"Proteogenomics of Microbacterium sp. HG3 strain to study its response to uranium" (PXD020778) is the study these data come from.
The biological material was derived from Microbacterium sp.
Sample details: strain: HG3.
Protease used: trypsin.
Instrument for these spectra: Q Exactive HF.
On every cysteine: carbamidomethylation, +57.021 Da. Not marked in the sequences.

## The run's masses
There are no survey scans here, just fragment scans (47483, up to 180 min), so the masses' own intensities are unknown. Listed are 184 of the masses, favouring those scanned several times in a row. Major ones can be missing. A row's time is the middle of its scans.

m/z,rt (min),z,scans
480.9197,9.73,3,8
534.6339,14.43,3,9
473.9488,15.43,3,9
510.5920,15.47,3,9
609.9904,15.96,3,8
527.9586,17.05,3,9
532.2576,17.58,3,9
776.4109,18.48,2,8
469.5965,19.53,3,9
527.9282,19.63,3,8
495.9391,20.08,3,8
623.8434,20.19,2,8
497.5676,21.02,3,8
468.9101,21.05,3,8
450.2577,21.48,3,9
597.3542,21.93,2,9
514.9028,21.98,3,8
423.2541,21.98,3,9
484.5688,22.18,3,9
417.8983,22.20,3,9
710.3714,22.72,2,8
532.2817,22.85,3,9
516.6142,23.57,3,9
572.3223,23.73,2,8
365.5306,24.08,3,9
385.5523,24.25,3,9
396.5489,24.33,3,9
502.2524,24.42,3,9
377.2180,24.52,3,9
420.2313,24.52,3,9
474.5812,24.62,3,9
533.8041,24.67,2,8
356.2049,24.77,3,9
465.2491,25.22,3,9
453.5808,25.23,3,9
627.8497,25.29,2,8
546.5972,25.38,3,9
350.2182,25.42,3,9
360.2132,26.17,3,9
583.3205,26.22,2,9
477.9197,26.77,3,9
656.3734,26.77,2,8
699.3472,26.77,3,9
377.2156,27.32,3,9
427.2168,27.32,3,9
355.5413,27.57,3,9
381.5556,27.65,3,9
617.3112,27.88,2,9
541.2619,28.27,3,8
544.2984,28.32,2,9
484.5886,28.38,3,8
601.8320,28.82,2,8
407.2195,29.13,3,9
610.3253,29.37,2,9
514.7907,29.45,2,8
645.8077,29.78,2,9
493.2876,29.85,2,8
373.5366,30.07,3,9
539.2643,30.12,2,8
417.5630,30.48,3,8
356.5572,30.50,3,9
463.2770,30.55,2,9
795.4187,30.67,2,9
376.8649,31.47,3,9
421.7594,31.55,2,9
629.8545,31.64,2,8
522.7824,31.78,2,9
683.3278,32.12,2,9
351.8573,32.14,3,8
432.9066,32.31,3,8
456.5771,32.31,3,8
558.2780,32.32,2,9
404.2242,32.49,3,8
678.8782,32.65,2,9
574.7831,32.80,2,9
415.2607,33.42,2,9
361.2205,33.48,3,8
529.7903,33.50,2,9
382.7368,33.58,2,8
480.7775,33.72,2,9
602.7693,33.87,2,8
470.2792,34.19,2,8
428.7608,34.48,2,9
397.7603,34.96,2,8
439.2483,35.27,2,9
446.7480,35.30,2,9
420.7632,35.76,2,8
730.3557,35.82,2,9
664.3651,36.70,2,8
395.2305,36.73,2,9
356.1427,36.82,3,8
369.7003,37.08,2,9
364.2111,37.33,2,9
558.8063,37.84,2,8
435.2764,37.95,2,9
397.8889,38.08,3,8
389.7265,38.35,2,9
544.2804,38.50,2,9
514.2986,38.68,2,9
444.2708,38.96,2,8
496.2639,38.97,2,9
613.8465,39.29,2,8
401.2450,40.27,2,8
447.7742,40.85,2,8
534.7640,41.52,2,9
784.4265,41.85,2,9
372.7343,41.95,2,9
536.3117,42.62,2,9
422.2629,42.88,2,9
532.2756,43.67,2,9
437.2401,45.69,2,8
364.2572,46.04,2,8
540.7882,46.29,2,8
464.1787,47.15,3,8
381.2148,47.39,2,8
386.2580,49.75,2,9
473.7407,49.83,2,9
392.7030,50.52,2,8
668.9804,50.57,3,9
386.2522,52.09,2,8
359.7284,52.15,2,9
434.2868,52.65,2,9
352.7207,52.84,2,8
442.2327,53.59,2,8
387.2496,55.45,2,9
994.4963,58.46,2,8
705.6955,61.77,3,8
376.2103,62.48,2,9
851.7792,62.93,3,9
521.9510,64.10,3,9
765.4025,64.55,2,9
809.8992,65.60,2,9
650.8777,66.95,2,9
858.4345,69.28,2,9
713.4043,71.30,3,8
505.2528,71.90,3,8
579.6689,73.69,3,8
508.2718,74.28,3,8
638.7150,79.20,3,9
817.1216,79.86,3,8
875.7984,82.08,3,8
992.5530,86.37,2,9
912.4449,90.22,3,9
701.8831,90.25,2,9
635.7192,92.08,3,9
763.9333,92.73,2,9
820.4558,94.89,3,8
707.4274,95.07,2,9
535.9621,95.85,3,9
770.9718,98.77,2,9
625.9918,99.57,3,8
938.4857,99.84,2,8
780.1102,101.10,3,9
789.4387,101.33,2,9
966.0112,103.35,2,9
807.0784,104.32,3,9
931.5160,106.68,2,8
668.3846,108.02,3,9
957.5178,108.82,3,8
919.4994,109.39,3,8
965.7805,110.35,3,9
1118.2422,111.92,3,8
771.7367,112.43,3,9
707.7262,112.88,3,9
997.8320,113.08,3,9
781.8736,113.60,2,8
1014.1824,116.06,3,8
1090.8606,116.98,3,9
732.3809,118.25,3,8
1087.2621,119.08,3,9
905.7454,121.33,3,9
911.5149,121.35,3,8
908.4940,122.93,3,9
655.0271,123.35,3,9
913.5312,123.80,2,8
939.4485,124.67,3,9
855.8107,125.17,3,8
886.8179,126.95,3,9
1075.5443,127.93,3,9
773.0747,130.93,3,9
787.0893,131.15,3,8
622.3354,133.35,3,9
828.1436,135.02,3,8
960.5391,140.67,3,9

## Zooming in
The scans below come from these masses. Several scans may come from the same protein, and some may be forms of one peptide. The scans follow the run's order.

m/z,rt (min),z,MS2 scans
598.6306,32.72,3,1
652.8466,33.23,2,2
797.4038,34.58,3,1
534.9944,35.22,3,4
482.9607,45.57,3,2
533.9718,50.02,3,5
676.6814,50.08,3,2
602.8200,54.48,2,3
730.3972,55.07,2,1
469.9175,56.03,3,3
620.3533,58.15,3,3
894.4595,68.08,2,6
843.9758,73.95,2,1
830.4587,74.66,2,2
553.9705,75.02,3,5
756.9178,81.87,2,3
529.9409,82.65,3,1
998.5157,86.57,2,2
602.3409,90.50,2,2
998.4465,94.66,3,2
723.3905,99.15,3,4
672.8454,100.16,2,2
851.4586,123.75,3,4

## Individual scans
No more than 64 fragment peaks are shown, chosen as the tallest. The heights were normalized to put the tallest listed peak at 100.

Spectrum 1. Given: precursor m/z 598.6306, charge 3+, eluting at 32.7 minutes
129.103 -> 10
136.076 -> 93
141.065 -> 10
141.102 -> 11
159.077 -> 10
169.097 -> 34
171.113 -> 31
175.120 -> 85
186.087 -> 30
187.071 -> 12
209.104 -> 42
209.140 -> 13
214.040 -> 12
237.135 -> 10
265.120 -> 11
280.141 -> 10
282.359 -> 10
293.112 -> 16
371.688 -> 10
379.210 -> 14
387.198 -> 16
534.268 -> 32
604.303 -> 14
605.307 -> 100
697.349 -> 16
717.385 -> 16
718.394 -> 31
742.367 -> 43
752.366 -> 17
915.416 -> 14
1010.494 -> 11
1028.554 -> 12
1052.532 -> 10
Match: VAAHVQDTMVHAFPDR
Probability correct: 90%
What each peak is:
171.113,b(2)
175.120,y(1)
209.104,int. AH
209.140,int. HV-28
237.135,int. HV
280.141,int. AAH
371.688,y(6)^2
379.210,b(4)
387.198,y(3)
534.268,y(4)
605.307,y(5)
742.367,y(6)
1052.532,b(10)

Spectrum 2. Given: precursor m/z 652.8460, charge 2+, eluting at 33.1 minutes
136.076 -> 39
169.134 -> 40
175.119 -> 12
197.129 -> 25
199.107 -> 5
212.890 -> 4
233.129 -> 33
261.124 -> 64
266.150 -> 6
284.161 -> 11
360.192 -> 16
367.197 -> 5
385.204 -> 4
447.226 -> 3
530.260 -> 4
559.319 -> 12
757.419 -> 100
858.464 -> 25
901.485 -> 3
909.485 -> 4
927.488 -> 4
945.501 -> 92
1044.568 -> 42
Match: YPVSTPTPTVSR
Probability correct: 99%
What each peak is:
136.076,Imm-Y
169.134,int. PV-28
175.119,y(1)
197.129,int. PV
199.107,int. TP
233.129,a(2)
261.124,b(2)
266.150,int. PVS-18
284.161,int. PVS
360.192,b(3)
447.226,b(4)
530.260,b(5)-18
559.319,y(5)
757.419,y(7)
858.464,y(8)
927.488,y(9)-18
945.501,y(9)
1044.568,y(10)

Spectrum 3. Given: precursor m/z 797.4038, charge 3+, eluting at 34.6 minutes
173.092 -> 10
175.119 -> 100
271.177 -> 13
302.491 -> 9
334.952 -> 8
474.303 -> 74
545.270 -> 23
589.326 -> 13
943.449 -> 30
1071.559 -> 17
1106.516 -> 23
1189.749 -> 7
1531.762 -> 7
Match: EATSRPATEYPVVERDDSVIR
Probability correct: 90%
What each peak is:
173.092,a(2)
175.119,y(1)
271.177,y(2)-17
474.303,y(4)
545.270,b(5)
589.326,y(5)
943.449,b(9)
1071.559,y(9)-17
1106.516,b(10)

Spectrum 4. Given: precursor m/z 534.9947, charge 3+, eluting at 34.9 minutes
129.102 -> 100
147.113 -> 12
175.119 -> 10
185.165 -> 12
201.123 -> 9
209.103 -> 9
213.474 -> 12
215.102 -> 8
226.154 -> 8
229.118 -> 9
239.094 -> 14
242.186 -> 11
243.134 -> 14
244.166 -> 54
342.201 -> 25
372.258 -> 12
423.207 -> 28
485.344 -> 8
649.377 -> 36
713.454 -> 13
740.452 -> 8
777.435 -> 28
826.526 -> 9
Match: RHEILQLEVLKPK
Probability correct: 99%
Protein: ABC transporter ATP-binding protein (sufC, A0A4Y4BCS2, Microbacterium maritypicum)
What each peak is:
129.102,y(1)-18
147.113,y(1)
201.123,int. EV-28
226.154,y(2)-18
229.118,int. EV
242.186,int. LK
243.134,int. EI
244.166,y(2)
342.201,int. LEV
372.258,y(3)
423.207,b(3)
485.344,y(4)
649.377,b(5)
713.454,y(6)
777.435,b(6)

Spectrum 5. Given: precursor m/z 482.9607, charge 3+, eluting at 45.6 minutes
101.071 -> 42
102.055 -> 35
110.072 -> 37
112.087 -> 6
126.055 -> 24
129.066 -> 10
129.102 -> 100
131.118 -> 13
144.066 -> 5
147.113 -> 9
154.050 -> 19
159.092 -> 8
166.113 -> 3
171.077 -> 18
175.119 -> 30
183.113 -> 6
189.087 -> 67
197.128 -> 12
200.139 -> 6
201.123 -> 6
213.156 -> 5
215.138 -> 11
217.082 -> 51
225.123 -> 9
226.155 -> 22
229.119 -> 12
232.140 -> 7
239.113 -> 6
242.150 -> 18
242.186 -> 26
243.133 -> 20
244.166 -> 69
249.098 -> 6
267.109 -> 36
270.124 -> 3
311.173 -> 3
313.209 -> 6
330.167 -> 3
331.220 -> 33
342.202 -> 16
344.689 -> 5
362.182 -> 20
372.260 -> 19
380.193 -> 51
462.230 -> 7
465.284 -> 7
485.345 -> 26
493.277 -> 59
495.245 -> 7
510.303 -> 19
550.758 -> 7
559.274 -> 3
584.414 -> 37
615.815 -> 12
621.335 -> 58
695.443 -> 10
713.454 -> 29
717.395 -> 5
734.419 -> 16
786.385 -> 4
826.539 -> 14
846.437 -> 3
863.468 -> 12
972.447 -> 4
Relative to scan 4, this peptide measures about 156.10 Da lighter. Shared peaks include that scan's y(1), y(2), y(3), y(4) and y(6). Shifted by that mass: that scan's b(3) to 267.109 (b(2) here), b(5) to 493.277 (b(4) here), b(6) to 621.335 (b(5) here).
Match: HEILQLEVLKPK
Probability correct: 99%
Protein: ABC transporter ATP-binding protein (sufC, A0A4Y4BCS2, Microbacterium maritypicum)
What each peak is:
101.071,Imm-Q
102.055,Imm-E
110.072,Imm-H
129.102,y(1)-18
147.113,y(1)
201.123,int. EV-28
215.138,int. EI-28
225.123,int. EI-18
226.155,y(2)-18
229.119,int. EV
239.113,a(2)
242.150,int. LQ
242.186,int. LK
243.133,int. EI
244.166,y(2)
249.098,b(2)-18
267.109,b(2)
311.173,b(5)^2
342.202,int. LEV
362.182,b(3)-18
372.260,y(3)
380.193,b(3)
465.284,a(4)
485.345,y(4)
493.277,b(4)
584.414,y(5)
621.335,b(5)
695.443,y(6)-18
713.454,y(6)
717.395,b(6)-17
734.419,b(6)
826.539,y(7)
846.437,b(7)-17
863.468,b(7)

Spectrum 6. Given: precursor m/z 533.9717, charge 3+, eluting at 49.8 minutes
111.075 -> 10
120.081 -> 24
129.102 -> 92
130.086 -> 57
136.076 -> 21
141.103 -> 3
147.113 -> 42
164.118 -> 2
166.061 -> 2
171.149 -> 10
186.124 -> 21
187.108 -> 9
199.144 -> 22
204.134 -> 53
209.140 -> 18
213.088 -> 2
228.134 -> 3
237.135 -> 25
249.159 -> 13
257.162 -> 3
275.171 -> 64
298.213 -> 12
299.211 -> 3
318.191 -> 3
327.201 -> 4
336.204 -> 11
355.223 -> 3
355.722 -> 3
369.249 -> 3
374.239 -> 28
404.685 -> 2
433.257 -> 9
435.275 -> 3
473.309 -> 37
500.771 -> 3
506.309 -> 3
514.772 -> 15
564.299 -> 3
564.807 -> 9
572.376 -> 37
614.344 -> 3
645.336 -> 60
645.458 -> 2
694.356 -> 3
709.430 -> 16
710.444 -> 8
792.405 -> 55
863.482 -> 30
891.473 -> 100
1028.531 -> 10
Match: YIRPDFVHVVVAGK
Probability correct: 99%
Protein: ABC transporter ATP-binding protein (sufC, A0A4Y4BCS2, Microbacterium maritypicum)
What each peak is:
120.081,Imm-F
129.102,y(1)-18
130.086,y(1)-17
136.076,Imm-Y
147.113,y(1)
171.149,int. VV-28
186.124,y(2)-18
187.108,y(2)-17
199.144,int. VV
204.134,y(2)
209.140,int. VH-28
213.088,int. PD
228.134,int. VAG
237.135,int. VH
249.159,a(2)
257.162,y(3)-18
275.171,y(3)
298.213,int. VVV
327.201,int. VVAG
336.204,int. VHV
355.223,y(7)^2
369.249,int. VVVA
374.239,y(4)
433.257,b(3)
435.275,int. VHVV
473.309,y(5)
514.772,b(8)^2
564.299,b(9)^2
572.376,y(6)
645.336,b(5)
709.430,y(7)
792.405,b(6)
863.482,a(7)
891.473,b(7)
1028.531,b(8)

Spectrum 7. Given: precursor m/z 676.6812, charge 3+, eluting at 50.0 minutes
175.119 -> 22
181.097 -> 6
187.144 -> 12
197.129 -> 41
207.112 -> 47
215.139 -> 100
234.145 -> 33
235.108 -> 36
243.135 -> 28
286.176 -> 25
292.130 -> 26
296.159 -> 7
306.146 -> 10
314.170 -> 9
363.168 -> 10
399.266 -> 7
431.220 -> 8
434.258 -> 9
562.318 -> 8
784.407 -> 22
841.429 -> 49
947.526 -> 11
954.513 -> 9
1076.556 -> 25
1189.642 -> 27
Match: ELAYAYQLEEQKQSLSK
Probability correct: 99%
What each peak is:
207.112,int. AY-28
215.139,a(2)
234.145,y(2)
235.108,int. AY
243.135,b(2)
286.176,a(3)
292.130,int. YQ
296.159,b(3)-18
306.146,int. AYA
314.170,b(3)
363.168,int. AYQ
434.258,y(4)
562.318,y(5)
947.526,y(8)
1076.556,y(9)
1189.642,y(10)

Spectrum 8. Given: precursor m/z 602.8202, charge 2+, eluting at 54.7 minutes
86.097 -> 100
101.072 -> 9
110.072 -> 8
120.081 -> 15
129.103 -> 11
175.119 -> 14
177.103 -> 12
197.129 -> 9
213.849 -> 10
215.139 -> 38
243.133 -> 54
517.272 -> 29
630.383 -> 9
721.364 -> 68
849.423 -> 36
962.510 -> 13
Match: ELIQGFAAAER
Probability correct: 99%
Protein: rRNA maturation RNase YbeY (ybeY, A0ACD4BAM4, Microbacterium maritypicum)
What each peak is:
86.097,Imm-L/I
101.072,Imm-Q
120.081,Imm-F
175.119,y(1)
215.139,a(2)
243.133,b(2)
517.272,y(5)
721.364,y(7)
849.423,y(8)
962.510,y(9)

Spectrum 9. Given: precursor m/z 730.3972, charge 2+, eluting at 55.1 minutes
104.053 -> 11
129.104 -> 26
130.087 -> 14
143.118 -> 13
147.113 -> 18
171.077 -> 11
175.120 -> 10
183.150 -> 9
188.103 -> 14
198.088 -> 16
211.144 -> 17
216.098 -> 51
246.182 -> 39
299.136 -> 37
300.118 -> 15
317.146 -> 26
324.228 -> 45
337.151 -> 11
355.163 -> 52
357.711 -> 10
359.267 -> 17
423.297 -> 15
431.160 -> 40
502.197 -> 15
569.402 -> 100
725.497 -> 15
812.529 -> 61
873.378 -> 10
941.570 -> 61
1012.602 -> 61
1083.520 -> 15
Match: QSTMAESGVPIIVK
Probability correct: 99%
Protein: Aspartate aminotransferase family protein (NMQ05_13265, A0ACD4B3P0, Microbacterium maritypicum)
What each peak is:
104.053,Imm-M
129.104,y(1)-18
130.087,y(1)-17
147.113,y(1)
183.150,int. PI-28
188.103,a(2)
198.088,b(2)-18
211.144,int. PI
216.098,b(2)
246.182,y(2)
299.136,b(3)-18
300.118,b(3)-17
317.146,b(3)
324.228,int. PII
359.267,y(3)
423.297,int. VPII
431.160,b(4)-17
502.197,b(5)-17
569.402,y(5)
725.497,y(7)
812.529,y(8)
873.378,b(9)-18
941.570,y(9)
1012.602,y(10)
1083.520,b(11)-18

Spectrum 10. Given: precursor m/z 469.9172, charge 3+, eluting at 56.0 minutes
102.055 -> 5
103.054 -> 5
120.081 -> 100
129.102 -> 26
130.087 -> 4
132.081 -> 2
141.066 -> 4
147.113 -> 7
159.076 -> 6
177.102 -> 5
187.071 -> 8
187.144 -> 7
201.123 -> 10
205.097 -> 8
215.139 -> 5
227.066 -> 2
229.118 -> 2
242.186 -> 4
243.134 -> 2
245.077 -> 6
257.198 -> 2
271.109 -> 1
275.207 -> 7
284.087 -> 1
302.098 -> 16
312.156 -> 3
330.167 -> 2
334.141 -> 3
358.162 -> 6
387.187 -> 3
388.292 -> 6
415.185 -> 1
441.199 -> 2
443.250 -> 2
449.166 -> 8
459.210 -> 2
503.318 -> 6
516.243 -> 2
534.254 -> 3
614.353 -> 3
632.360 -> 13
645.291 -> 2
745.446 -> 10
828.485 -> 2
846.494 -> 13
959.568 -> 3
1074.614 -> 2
Match: FGEDITLEDLKK
Probability correct: 99%
What each peak is:
102.055,Imm-E
120.081,Imm-F
129.102,y(1)-18
130.087,y(1)-17
147.113,y(1)
159.076,int. GE-28
177.102,a(2)
187.071,int. GE
187.144,int. IT-28
201.123,int. DI-28
205.097,b(2)
215.139,int. IT
227.066,int. ED-18
229.118,int. DI
242.186,int. LK
243.134,int. LE
245.077,int. ED
257.198,y(2)-18
275.207,y(2)
284.087,int. GED-18
302.098,int. GED
312.156,int. DIT-18
330.167,int. DIT
334.141,b(3)
358.162,int. EDI
388.292,y(3)
415.185,int. GEDI
443.250,int. DITL
449.166,b(4)
459.210,int. EDIT
503.318,y(4)
614.353,y(5)-18
632.360,y(5)
645.291,b(6)-18
745.446,y(6)
828.485,y(7)-18
846.494,y(7)
959.568,y(8)
1074.614,y(9)

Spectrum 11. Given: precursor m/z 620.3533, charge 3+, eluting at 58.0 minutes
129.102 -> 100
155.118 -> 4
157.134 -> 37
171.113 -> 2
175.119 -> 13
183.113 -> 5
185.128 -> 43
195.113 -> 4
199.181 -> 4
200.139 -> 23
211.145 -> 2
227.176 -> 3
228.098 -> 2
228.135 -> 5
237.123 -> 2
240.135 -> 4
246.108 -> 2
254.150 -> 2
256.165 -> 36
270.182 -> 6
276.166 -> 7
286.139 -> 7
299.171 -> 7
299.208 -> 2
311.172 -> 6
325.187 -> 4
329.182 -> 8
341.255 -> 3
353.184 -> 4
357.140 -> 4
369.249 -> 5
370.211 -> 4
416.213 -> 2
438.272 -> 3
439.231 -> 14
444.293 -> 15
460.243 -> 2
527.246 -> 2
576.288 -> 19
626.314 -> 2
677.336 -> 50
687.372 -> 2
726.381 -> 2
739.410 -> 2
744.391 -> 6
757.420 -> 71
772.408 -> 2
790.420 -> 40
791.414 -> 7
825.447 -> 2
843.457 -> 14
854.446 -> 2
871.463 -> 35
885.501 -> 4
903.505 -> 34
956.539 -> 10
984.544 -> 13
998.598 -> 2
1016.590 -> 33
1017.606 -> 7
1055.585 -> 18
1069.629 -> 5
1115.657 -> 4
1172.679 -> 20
Match: AKESTGLGVLLITHYTR
Probability correct: 99%
Protein: ABC transporter ATP-binding protein (sufC, A0A4Y4BCS2, Microbacterium maritypicum)
What each peak is:
171.113,int. GL
175.119,y(1)
183.113,b(2)-17
199.181,int. LL-28
200.139,b(2)
227.176,int. LL
228.098,int. STG-18
228.135,int. GLG
246.108,int. STG
270.182,int. LGV
276.166,y(2)
311.172,b(3)-18
329.182,b(3)
416.213,b(4)
439.231,y(3)
576.288,y(4)
677.336,y(5)
687.372,b(7)
726.381,b(8)-18
744.391,b(8)
757.420,y(14)-17^2
772.408,y(6)-18
790.420,y(6)
825.447,b(9)-18
843.457,b(9)
885.501,y(7)-18
903.505,y(7)
956.539,b(10)
1016.590,y(8)
1069.629,b(11)
1115.657,y(9)
1172.679,y(10)
Probably mixed in: AIALNPTDGIVR/2 at m/z 620.36, with b(2) 185.128, b(3) 256.165, b(4) 369.249, y(4) 444.293, y(8) 871.463, y(9) 984.544, y(10) 1055.585

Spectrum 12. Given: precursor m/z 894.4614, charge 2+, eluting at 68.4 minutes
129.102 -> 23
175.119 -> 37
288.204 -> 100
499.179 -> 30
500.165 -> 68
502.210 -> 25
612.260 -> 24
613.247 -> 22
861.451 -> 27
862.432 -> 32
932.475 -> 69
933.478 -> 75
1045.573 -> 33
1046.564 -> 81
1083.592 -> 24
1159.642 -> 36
Match: QTDGDIIIAGTSVNDIR
Probability correct: 90%
What each peak is:
175.119,y(1)
288.204,y(2)
499.179,b(5)-18
500.165,b(5)-17
612.260,b(6)-18
613.247,b(6)-17
861.451,y(8)
932.475,y(9)
933.478,y(9) M+1
1045.573,y(10)

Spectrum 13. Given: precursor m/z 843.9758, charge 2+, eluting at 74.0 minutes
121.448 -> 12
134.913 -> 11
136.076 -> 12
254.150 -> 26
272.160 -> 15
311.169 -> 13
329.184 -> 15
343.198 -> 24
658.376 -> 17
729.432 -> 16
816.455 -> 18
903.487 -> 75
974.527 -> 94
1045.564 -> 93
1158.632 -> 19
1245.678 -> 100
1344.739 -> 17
Match: LSAAVSLAASSAGVDVIR
Probability correct: 99%
What each peak is:
254.150,b(3)-18
272.160,b(3)
329.184,int. SAAV
343.198,b(4)
729.432,y(7)
816.455,y(8)
903.487,y(9)
974.527,y(10)
1045.564,y(11)
1245.678,y(13)
1344.739,y(14)

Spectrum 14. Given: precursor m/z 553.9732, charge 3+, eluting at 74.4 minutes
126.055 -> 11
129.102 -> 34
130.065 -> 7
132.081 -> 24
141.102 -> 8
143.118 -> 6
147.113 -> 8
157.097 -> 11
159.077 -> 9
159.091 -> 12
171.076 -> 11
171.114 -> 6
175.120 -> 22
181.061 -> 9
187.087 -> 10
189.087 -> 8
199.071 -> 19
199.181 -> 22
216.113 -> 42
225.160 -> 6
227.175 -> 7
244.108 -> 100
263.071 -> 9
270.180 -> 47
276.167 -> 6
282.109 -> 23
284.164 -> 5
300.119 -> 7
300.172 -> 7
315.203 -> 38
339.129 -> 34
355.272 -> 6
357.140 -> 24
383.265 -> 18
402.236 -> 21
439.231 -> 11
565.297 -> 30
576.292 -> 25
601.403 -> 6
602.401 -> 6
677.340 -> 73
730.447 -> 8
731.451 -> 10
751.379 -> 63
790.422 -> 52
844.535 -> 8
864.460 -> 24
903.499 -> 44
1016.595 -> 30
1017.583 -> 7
Compared with scan 11, the neutral mass is about 199.14 Da lighter. Shared peaks include that scan's y(1), y(2), y(3), y(4), y(5), y(6), y(7) and y(8).
Match: ESTGLGVLLITHYTR
Probability correct: 99%
Protein: ABC transporter ATP-binding protein (sufC, A0A4Y4BCS2, Microbacterium maritypicum)
What each peak is:
175.120,y(1)
189.087,a(2)
199.071,b(2)-18
270.180,int. LGV
276.167,y(2)
300.119,b(3)-18
357.140,b(4)-18
383.265,int. LGVL
439.231,y(3)
576.292,y(4)
677.340,y(5)
790.422,y(6)
903.499,y(7)
1016.595,y(8)
Probably mixed in: GWIWYSPAK/2 at m/z 554.28, with y(1) 147.113, b(2) 244.108, y(3) 315.203, y(4) 402.236, y(5) 565.297, y(6) 751.379, y(7) 864.460

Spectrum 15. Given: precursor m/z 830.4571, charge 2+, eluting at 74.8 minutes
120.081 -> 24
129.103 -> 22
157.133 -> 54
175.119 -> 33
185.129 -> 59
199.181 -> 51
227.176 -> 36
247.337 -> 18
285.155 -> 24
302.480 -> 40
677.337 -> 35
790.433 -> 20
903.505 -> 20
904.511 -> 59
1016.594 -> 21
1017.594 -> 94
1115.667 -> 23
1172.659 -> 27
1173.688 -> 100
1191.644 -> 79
The same neutral mass as scan 14, in a different charge state and at about the same time. Recurring here: that scan's y(1), y(5), y(6), y(7) and y(8).
Match: ESTGLGVLLITHYTR
Probability correct: 99%
Protein: ABC transporter ATP-binding protein (sufC, A0A4Y4BCS2, Microbacterium maritypicum)
What each peak is:
175.119,y(1)
677.337,y(5)
790.433,y(6)
903.505,y(7)
1016.594,y(8)
1115.667,y(9)
1172.659,y(10)

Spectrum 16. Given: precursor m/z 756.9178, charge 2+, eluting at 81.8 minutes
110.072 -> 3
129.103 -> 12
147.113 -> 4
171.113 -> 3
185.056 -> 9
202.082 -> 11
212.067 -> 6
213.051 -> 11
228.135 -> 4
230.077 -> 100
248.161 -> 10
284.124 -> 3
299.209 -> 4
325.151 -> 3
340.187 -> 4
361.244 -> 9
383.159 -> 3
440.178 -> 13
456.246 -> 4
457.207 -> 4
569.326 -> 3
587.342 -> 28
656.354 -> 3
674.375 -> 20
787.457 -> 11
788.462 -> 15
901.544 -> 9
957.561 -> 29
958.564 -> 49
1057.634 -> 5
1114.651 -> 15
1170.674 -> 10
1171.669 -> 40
Match: DNIGGVGLLSPELTK
Probability correct: 99%
What each peak is:
129.103,y(1)-18
147.113,y(1)
171.113,int. IG
202.082,a(2)
212.067,b(2)-18
213.051,b(2)-17
228.135,int. NI
230.077,b(2)
248.161,y(2)
325.151,b(3)-18
340.187,int. PEL
361.244,y(3)
383.159,b(4)-17
440.178,b(5)-17
457.207,b(5)
569.326,y(5)-18
587.342,y(5)
674.375,y(6)
787.457,y(7)
957.561,y(9)
1170.674,y(12)

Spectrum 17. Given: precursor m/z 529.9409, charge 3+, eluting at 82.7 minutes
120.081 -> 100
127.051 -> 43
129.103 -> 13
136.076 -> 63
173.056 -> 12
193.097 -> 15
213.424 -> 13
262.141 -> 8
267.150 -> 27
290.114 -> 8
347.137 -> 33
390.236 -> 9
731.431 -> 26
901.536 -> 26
Match: GDGYFFGIELVKDK
Probability correct: 90%
Protein: Aspartate aminotransferase family protein (NMQ05_13265, A0ACD4B3P0, Microbacterium maritypicum)
What each peak is:
120.081,Imm-F
129.103,y(1)-18
136.076,Imm-Y
173.056,b(2)
262.141,y(2)
390.236,y(3)
731.431,y(6)
901.536,y(8)

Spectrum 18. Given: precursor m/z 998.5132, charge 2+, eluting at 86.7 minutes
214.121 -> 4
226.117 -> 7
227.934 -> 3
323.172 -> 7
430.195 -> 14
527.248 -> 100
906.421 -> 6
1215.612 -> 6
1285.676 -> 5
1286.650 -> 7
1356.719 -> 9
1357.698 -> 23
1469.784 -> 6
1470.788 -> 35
Match: VGVYSFDHPIVAALPPQGE
Probability correct: 40%
Lower-ranked matches: VGVYSFDHPVIAALPPQGE [20%]; another sequence or form [40%]
What each peak is (best match):
323.172,int. PPQ
430.195,y(4)
527.248,y(5)
1469.784,b(14)

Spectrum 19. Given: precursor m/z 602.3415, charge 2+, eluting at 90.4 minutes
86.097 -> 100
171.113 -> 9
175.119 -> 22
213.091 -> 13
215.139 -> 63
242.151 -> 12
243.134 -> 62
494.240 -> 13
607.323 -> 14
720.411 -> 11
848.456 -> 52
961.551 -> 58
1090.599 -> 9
Match: IELGALLTMSR
Probability correct: 99%
What each peak is:
86.097,Imm-L/I
171.113,int. LG
175.119,y(1)
215.139,a(2)
242.151,int. LGA
243.134,b(2)
494.240,y(4)
607.323,y(5)
720.411,y(6)
961.551,y(9)
1090.599,y(10)

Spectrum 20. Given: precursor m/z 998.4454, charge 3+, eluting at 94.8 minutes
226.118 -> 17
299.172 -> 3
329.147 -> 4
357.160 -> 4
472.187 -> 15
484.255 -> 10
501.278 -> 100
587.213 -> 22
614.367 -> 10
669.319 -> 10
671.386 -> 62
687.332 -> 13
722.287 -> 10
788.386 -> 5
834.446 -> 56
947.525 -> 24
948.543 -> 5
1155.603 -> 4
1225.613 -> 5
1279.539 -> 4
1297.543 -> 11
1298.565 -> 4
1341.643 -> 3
Match: GVGDSTAVTCYDAPQMDDYLYGIPSAAR
Probability correct: 90%
What each peak is:
226.118,int. PQ
299.172,y(6)-17^2
329.147,b(4)
357.160,int. PQM
472.187,int. PQMD
484.255,y(5)-17
501.278,y(5)
587.213,int. PQMDD
614.367,y(6)
669.319,b(8)-18
671.386,y(7)
687.332,b(8)
788.386,b(9)
834.446,y(8)
947.525,y(9)
1225.613,y(11)
1279.539,b(13)-18
1297.543,b(13)

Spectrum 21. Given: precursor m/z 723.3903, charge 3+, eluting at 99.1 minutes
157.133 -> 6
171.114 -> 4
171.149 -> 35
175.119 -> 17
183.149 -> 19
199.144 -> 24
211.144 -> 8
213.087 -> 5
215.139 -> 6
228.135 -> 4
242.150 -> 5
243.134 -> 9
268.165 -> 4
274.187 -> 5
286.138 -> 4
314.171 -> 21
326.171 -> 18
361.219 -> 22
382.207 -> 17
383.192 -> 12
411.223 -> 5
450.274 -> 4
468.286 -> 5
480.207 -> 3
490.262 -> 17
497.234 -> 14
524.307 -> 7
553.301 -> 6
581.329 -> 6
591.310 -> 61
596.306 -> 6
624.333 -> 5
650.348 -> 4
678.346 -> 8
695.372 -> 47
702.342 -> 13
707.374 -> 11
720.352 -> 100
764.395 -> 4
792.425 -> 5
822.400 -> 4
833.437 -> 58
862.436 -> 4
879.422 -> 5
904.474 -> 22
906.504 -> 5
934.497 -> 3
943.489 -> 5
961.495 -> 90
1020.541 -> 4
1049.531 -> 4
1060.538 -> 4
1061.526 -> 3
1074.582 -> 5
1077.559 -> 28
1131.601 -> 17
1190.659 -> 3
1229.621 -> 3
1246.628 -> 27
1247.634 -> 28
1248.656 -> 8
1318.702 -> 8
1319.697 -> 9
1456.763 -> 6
Match: unknown

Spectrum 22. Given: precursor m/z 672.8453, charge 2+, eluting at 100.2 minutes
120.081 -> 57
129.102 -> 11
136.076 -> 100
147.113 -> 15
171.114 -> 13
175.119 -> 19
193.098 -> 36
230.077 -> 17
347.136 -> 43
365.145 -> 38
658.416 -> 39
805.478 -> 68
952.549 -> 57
Match: GDGYFFGIELVK
Probability correct: 90%
Protein: Aspartate aminotransferase family protein (NMQ05_13265, A0ACD4B3P0, Microbacterium maritypicum)
What each peak is:
120.081,Imm-F
129.102,y(1)-18
136.076,Imm-Y
147.113,y(1)
171.114,int. GI
230.077,b(3)
658.416,y(6)
805.478,y(7)
952.549,y(8)

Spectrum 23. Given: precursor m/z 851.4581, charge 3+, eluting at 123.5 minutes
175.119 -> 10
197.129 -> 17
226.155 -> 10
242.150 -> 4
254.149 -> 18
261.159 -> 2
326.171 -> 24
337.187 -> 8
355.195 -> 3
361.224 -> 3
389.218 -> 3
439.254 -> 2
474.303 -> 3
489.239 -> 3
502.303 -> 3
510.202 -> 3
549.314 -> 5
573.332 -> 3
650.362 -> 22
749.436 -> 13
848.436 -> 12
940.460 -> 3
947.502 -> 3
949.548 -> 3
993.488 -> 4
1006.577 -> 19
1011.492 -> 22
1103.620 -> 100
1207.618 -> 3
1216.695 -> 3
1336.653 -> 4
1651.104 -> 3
Match: AGLFLAM[Oxidation]QYPVEIPGVTVTNFLR
Probability correct: 99%
Protein: ABC transporter ATP-binding protein (sufC, A0A4Y4BCS2, Microbacterium maritypicum)
What each peak is:
175.119,y(1)
197.129,int. PV
242.150,b(3)
254.149,int. PGV
261.159,int. LF
326.171,int. PVE
355.195,int. PGVT
361.224,a(4)
389.218,b(4)
439.254,int. PVEI
502.303,b(5)
510.202,int. AM[Oxidation]QY
549.314,y(4)
650.362,y(5)
749.436,y(6)
848.436,b(8)
947.502,b(9)-64
949.548,y(8)
993.488,b(9)-18
1006.577,y(9)
1011.492,b(9)
1103.620,y(10)
1207.618,b(11)
1216.695,y(11)
1336.653,b(12)

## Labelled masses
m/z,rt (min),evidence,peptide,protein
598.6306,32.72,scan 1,VAAHVQDTMVHAFPDR,-
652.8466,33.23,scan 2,YPVSTPTPTVSR,-
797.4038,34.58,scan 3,EATSRPATEYPVVERDDSVIR,-
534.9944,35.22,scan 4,RHEILQLEVLKPK,sufC
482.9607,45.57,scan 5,HEILQLEVLKPK,sufC
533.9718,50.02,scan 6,YIRPDFVHVVVAGK,sufC
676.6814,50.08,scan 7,ELAYAYQLEEQKQSLSK,-
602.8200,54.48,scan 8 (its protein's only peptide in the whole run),ELIQGFAAAER,ybeY (rests on one peptide)
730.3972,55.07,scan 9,QSTMAESGVPIIVK,Aspartate aminotransferase family protein (A0ACD4B3P0)
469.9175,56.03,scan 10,FGEDITLEDLKK,-
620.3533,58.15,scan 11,AKESTGLGVLLITHYTR,sufC
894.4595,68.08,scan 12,QTDGDIIIAGTSVNDIR,-
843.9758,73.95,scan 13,LSAAVSLAASSAGVDVIR,-
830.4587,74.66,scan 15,ESTGLGVLLITHYTR,sufC
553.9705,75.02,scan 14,ESTGLGVLLITHYTR,sufC
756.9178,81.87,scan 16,DNIGGVGLLSPELTK,-
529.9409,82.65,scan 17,GDGYFFGIELVKDK,Aspartate aminotransferase family protein (A0ACD4B3P0)
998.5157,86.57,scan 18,VGVYSFDHPIVAALPPQGE (only a guess),-
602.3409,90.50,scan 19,IELGALLTMSR,-
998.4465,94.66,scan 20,GVGDSTAVTCYDAPQMDDYLYGIPSAAR,-
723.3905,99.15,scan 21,unknown,-
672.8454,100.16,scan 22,GDGYFFGIELVK,Aspartate aminotransferase family protein (A0ACD4B3P0)
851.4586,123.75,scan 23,AGLFLAM[Oxidation]QYPVEIPGVTVTNFLR,sufC

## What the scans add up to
- Scans 4, 5, 6, 11, 14, 15 and 23: 6 peptides of ABC transporter ATP-binding protein (sufC, A0A4Y4BCS2, Microbacterium maritypicum). These scans cover residues 84-106, 155-167, 193-209 and 213-226 of its 256 residues.
- Scans 9, 17 and 22: 3 peptides of Aspartate aminotransferase family protein (NMQ05_13265, A0ACD4B3P0, Microbacterium maritypicum). These scans cover residues 28-41 and 380-393 of its 464 residues.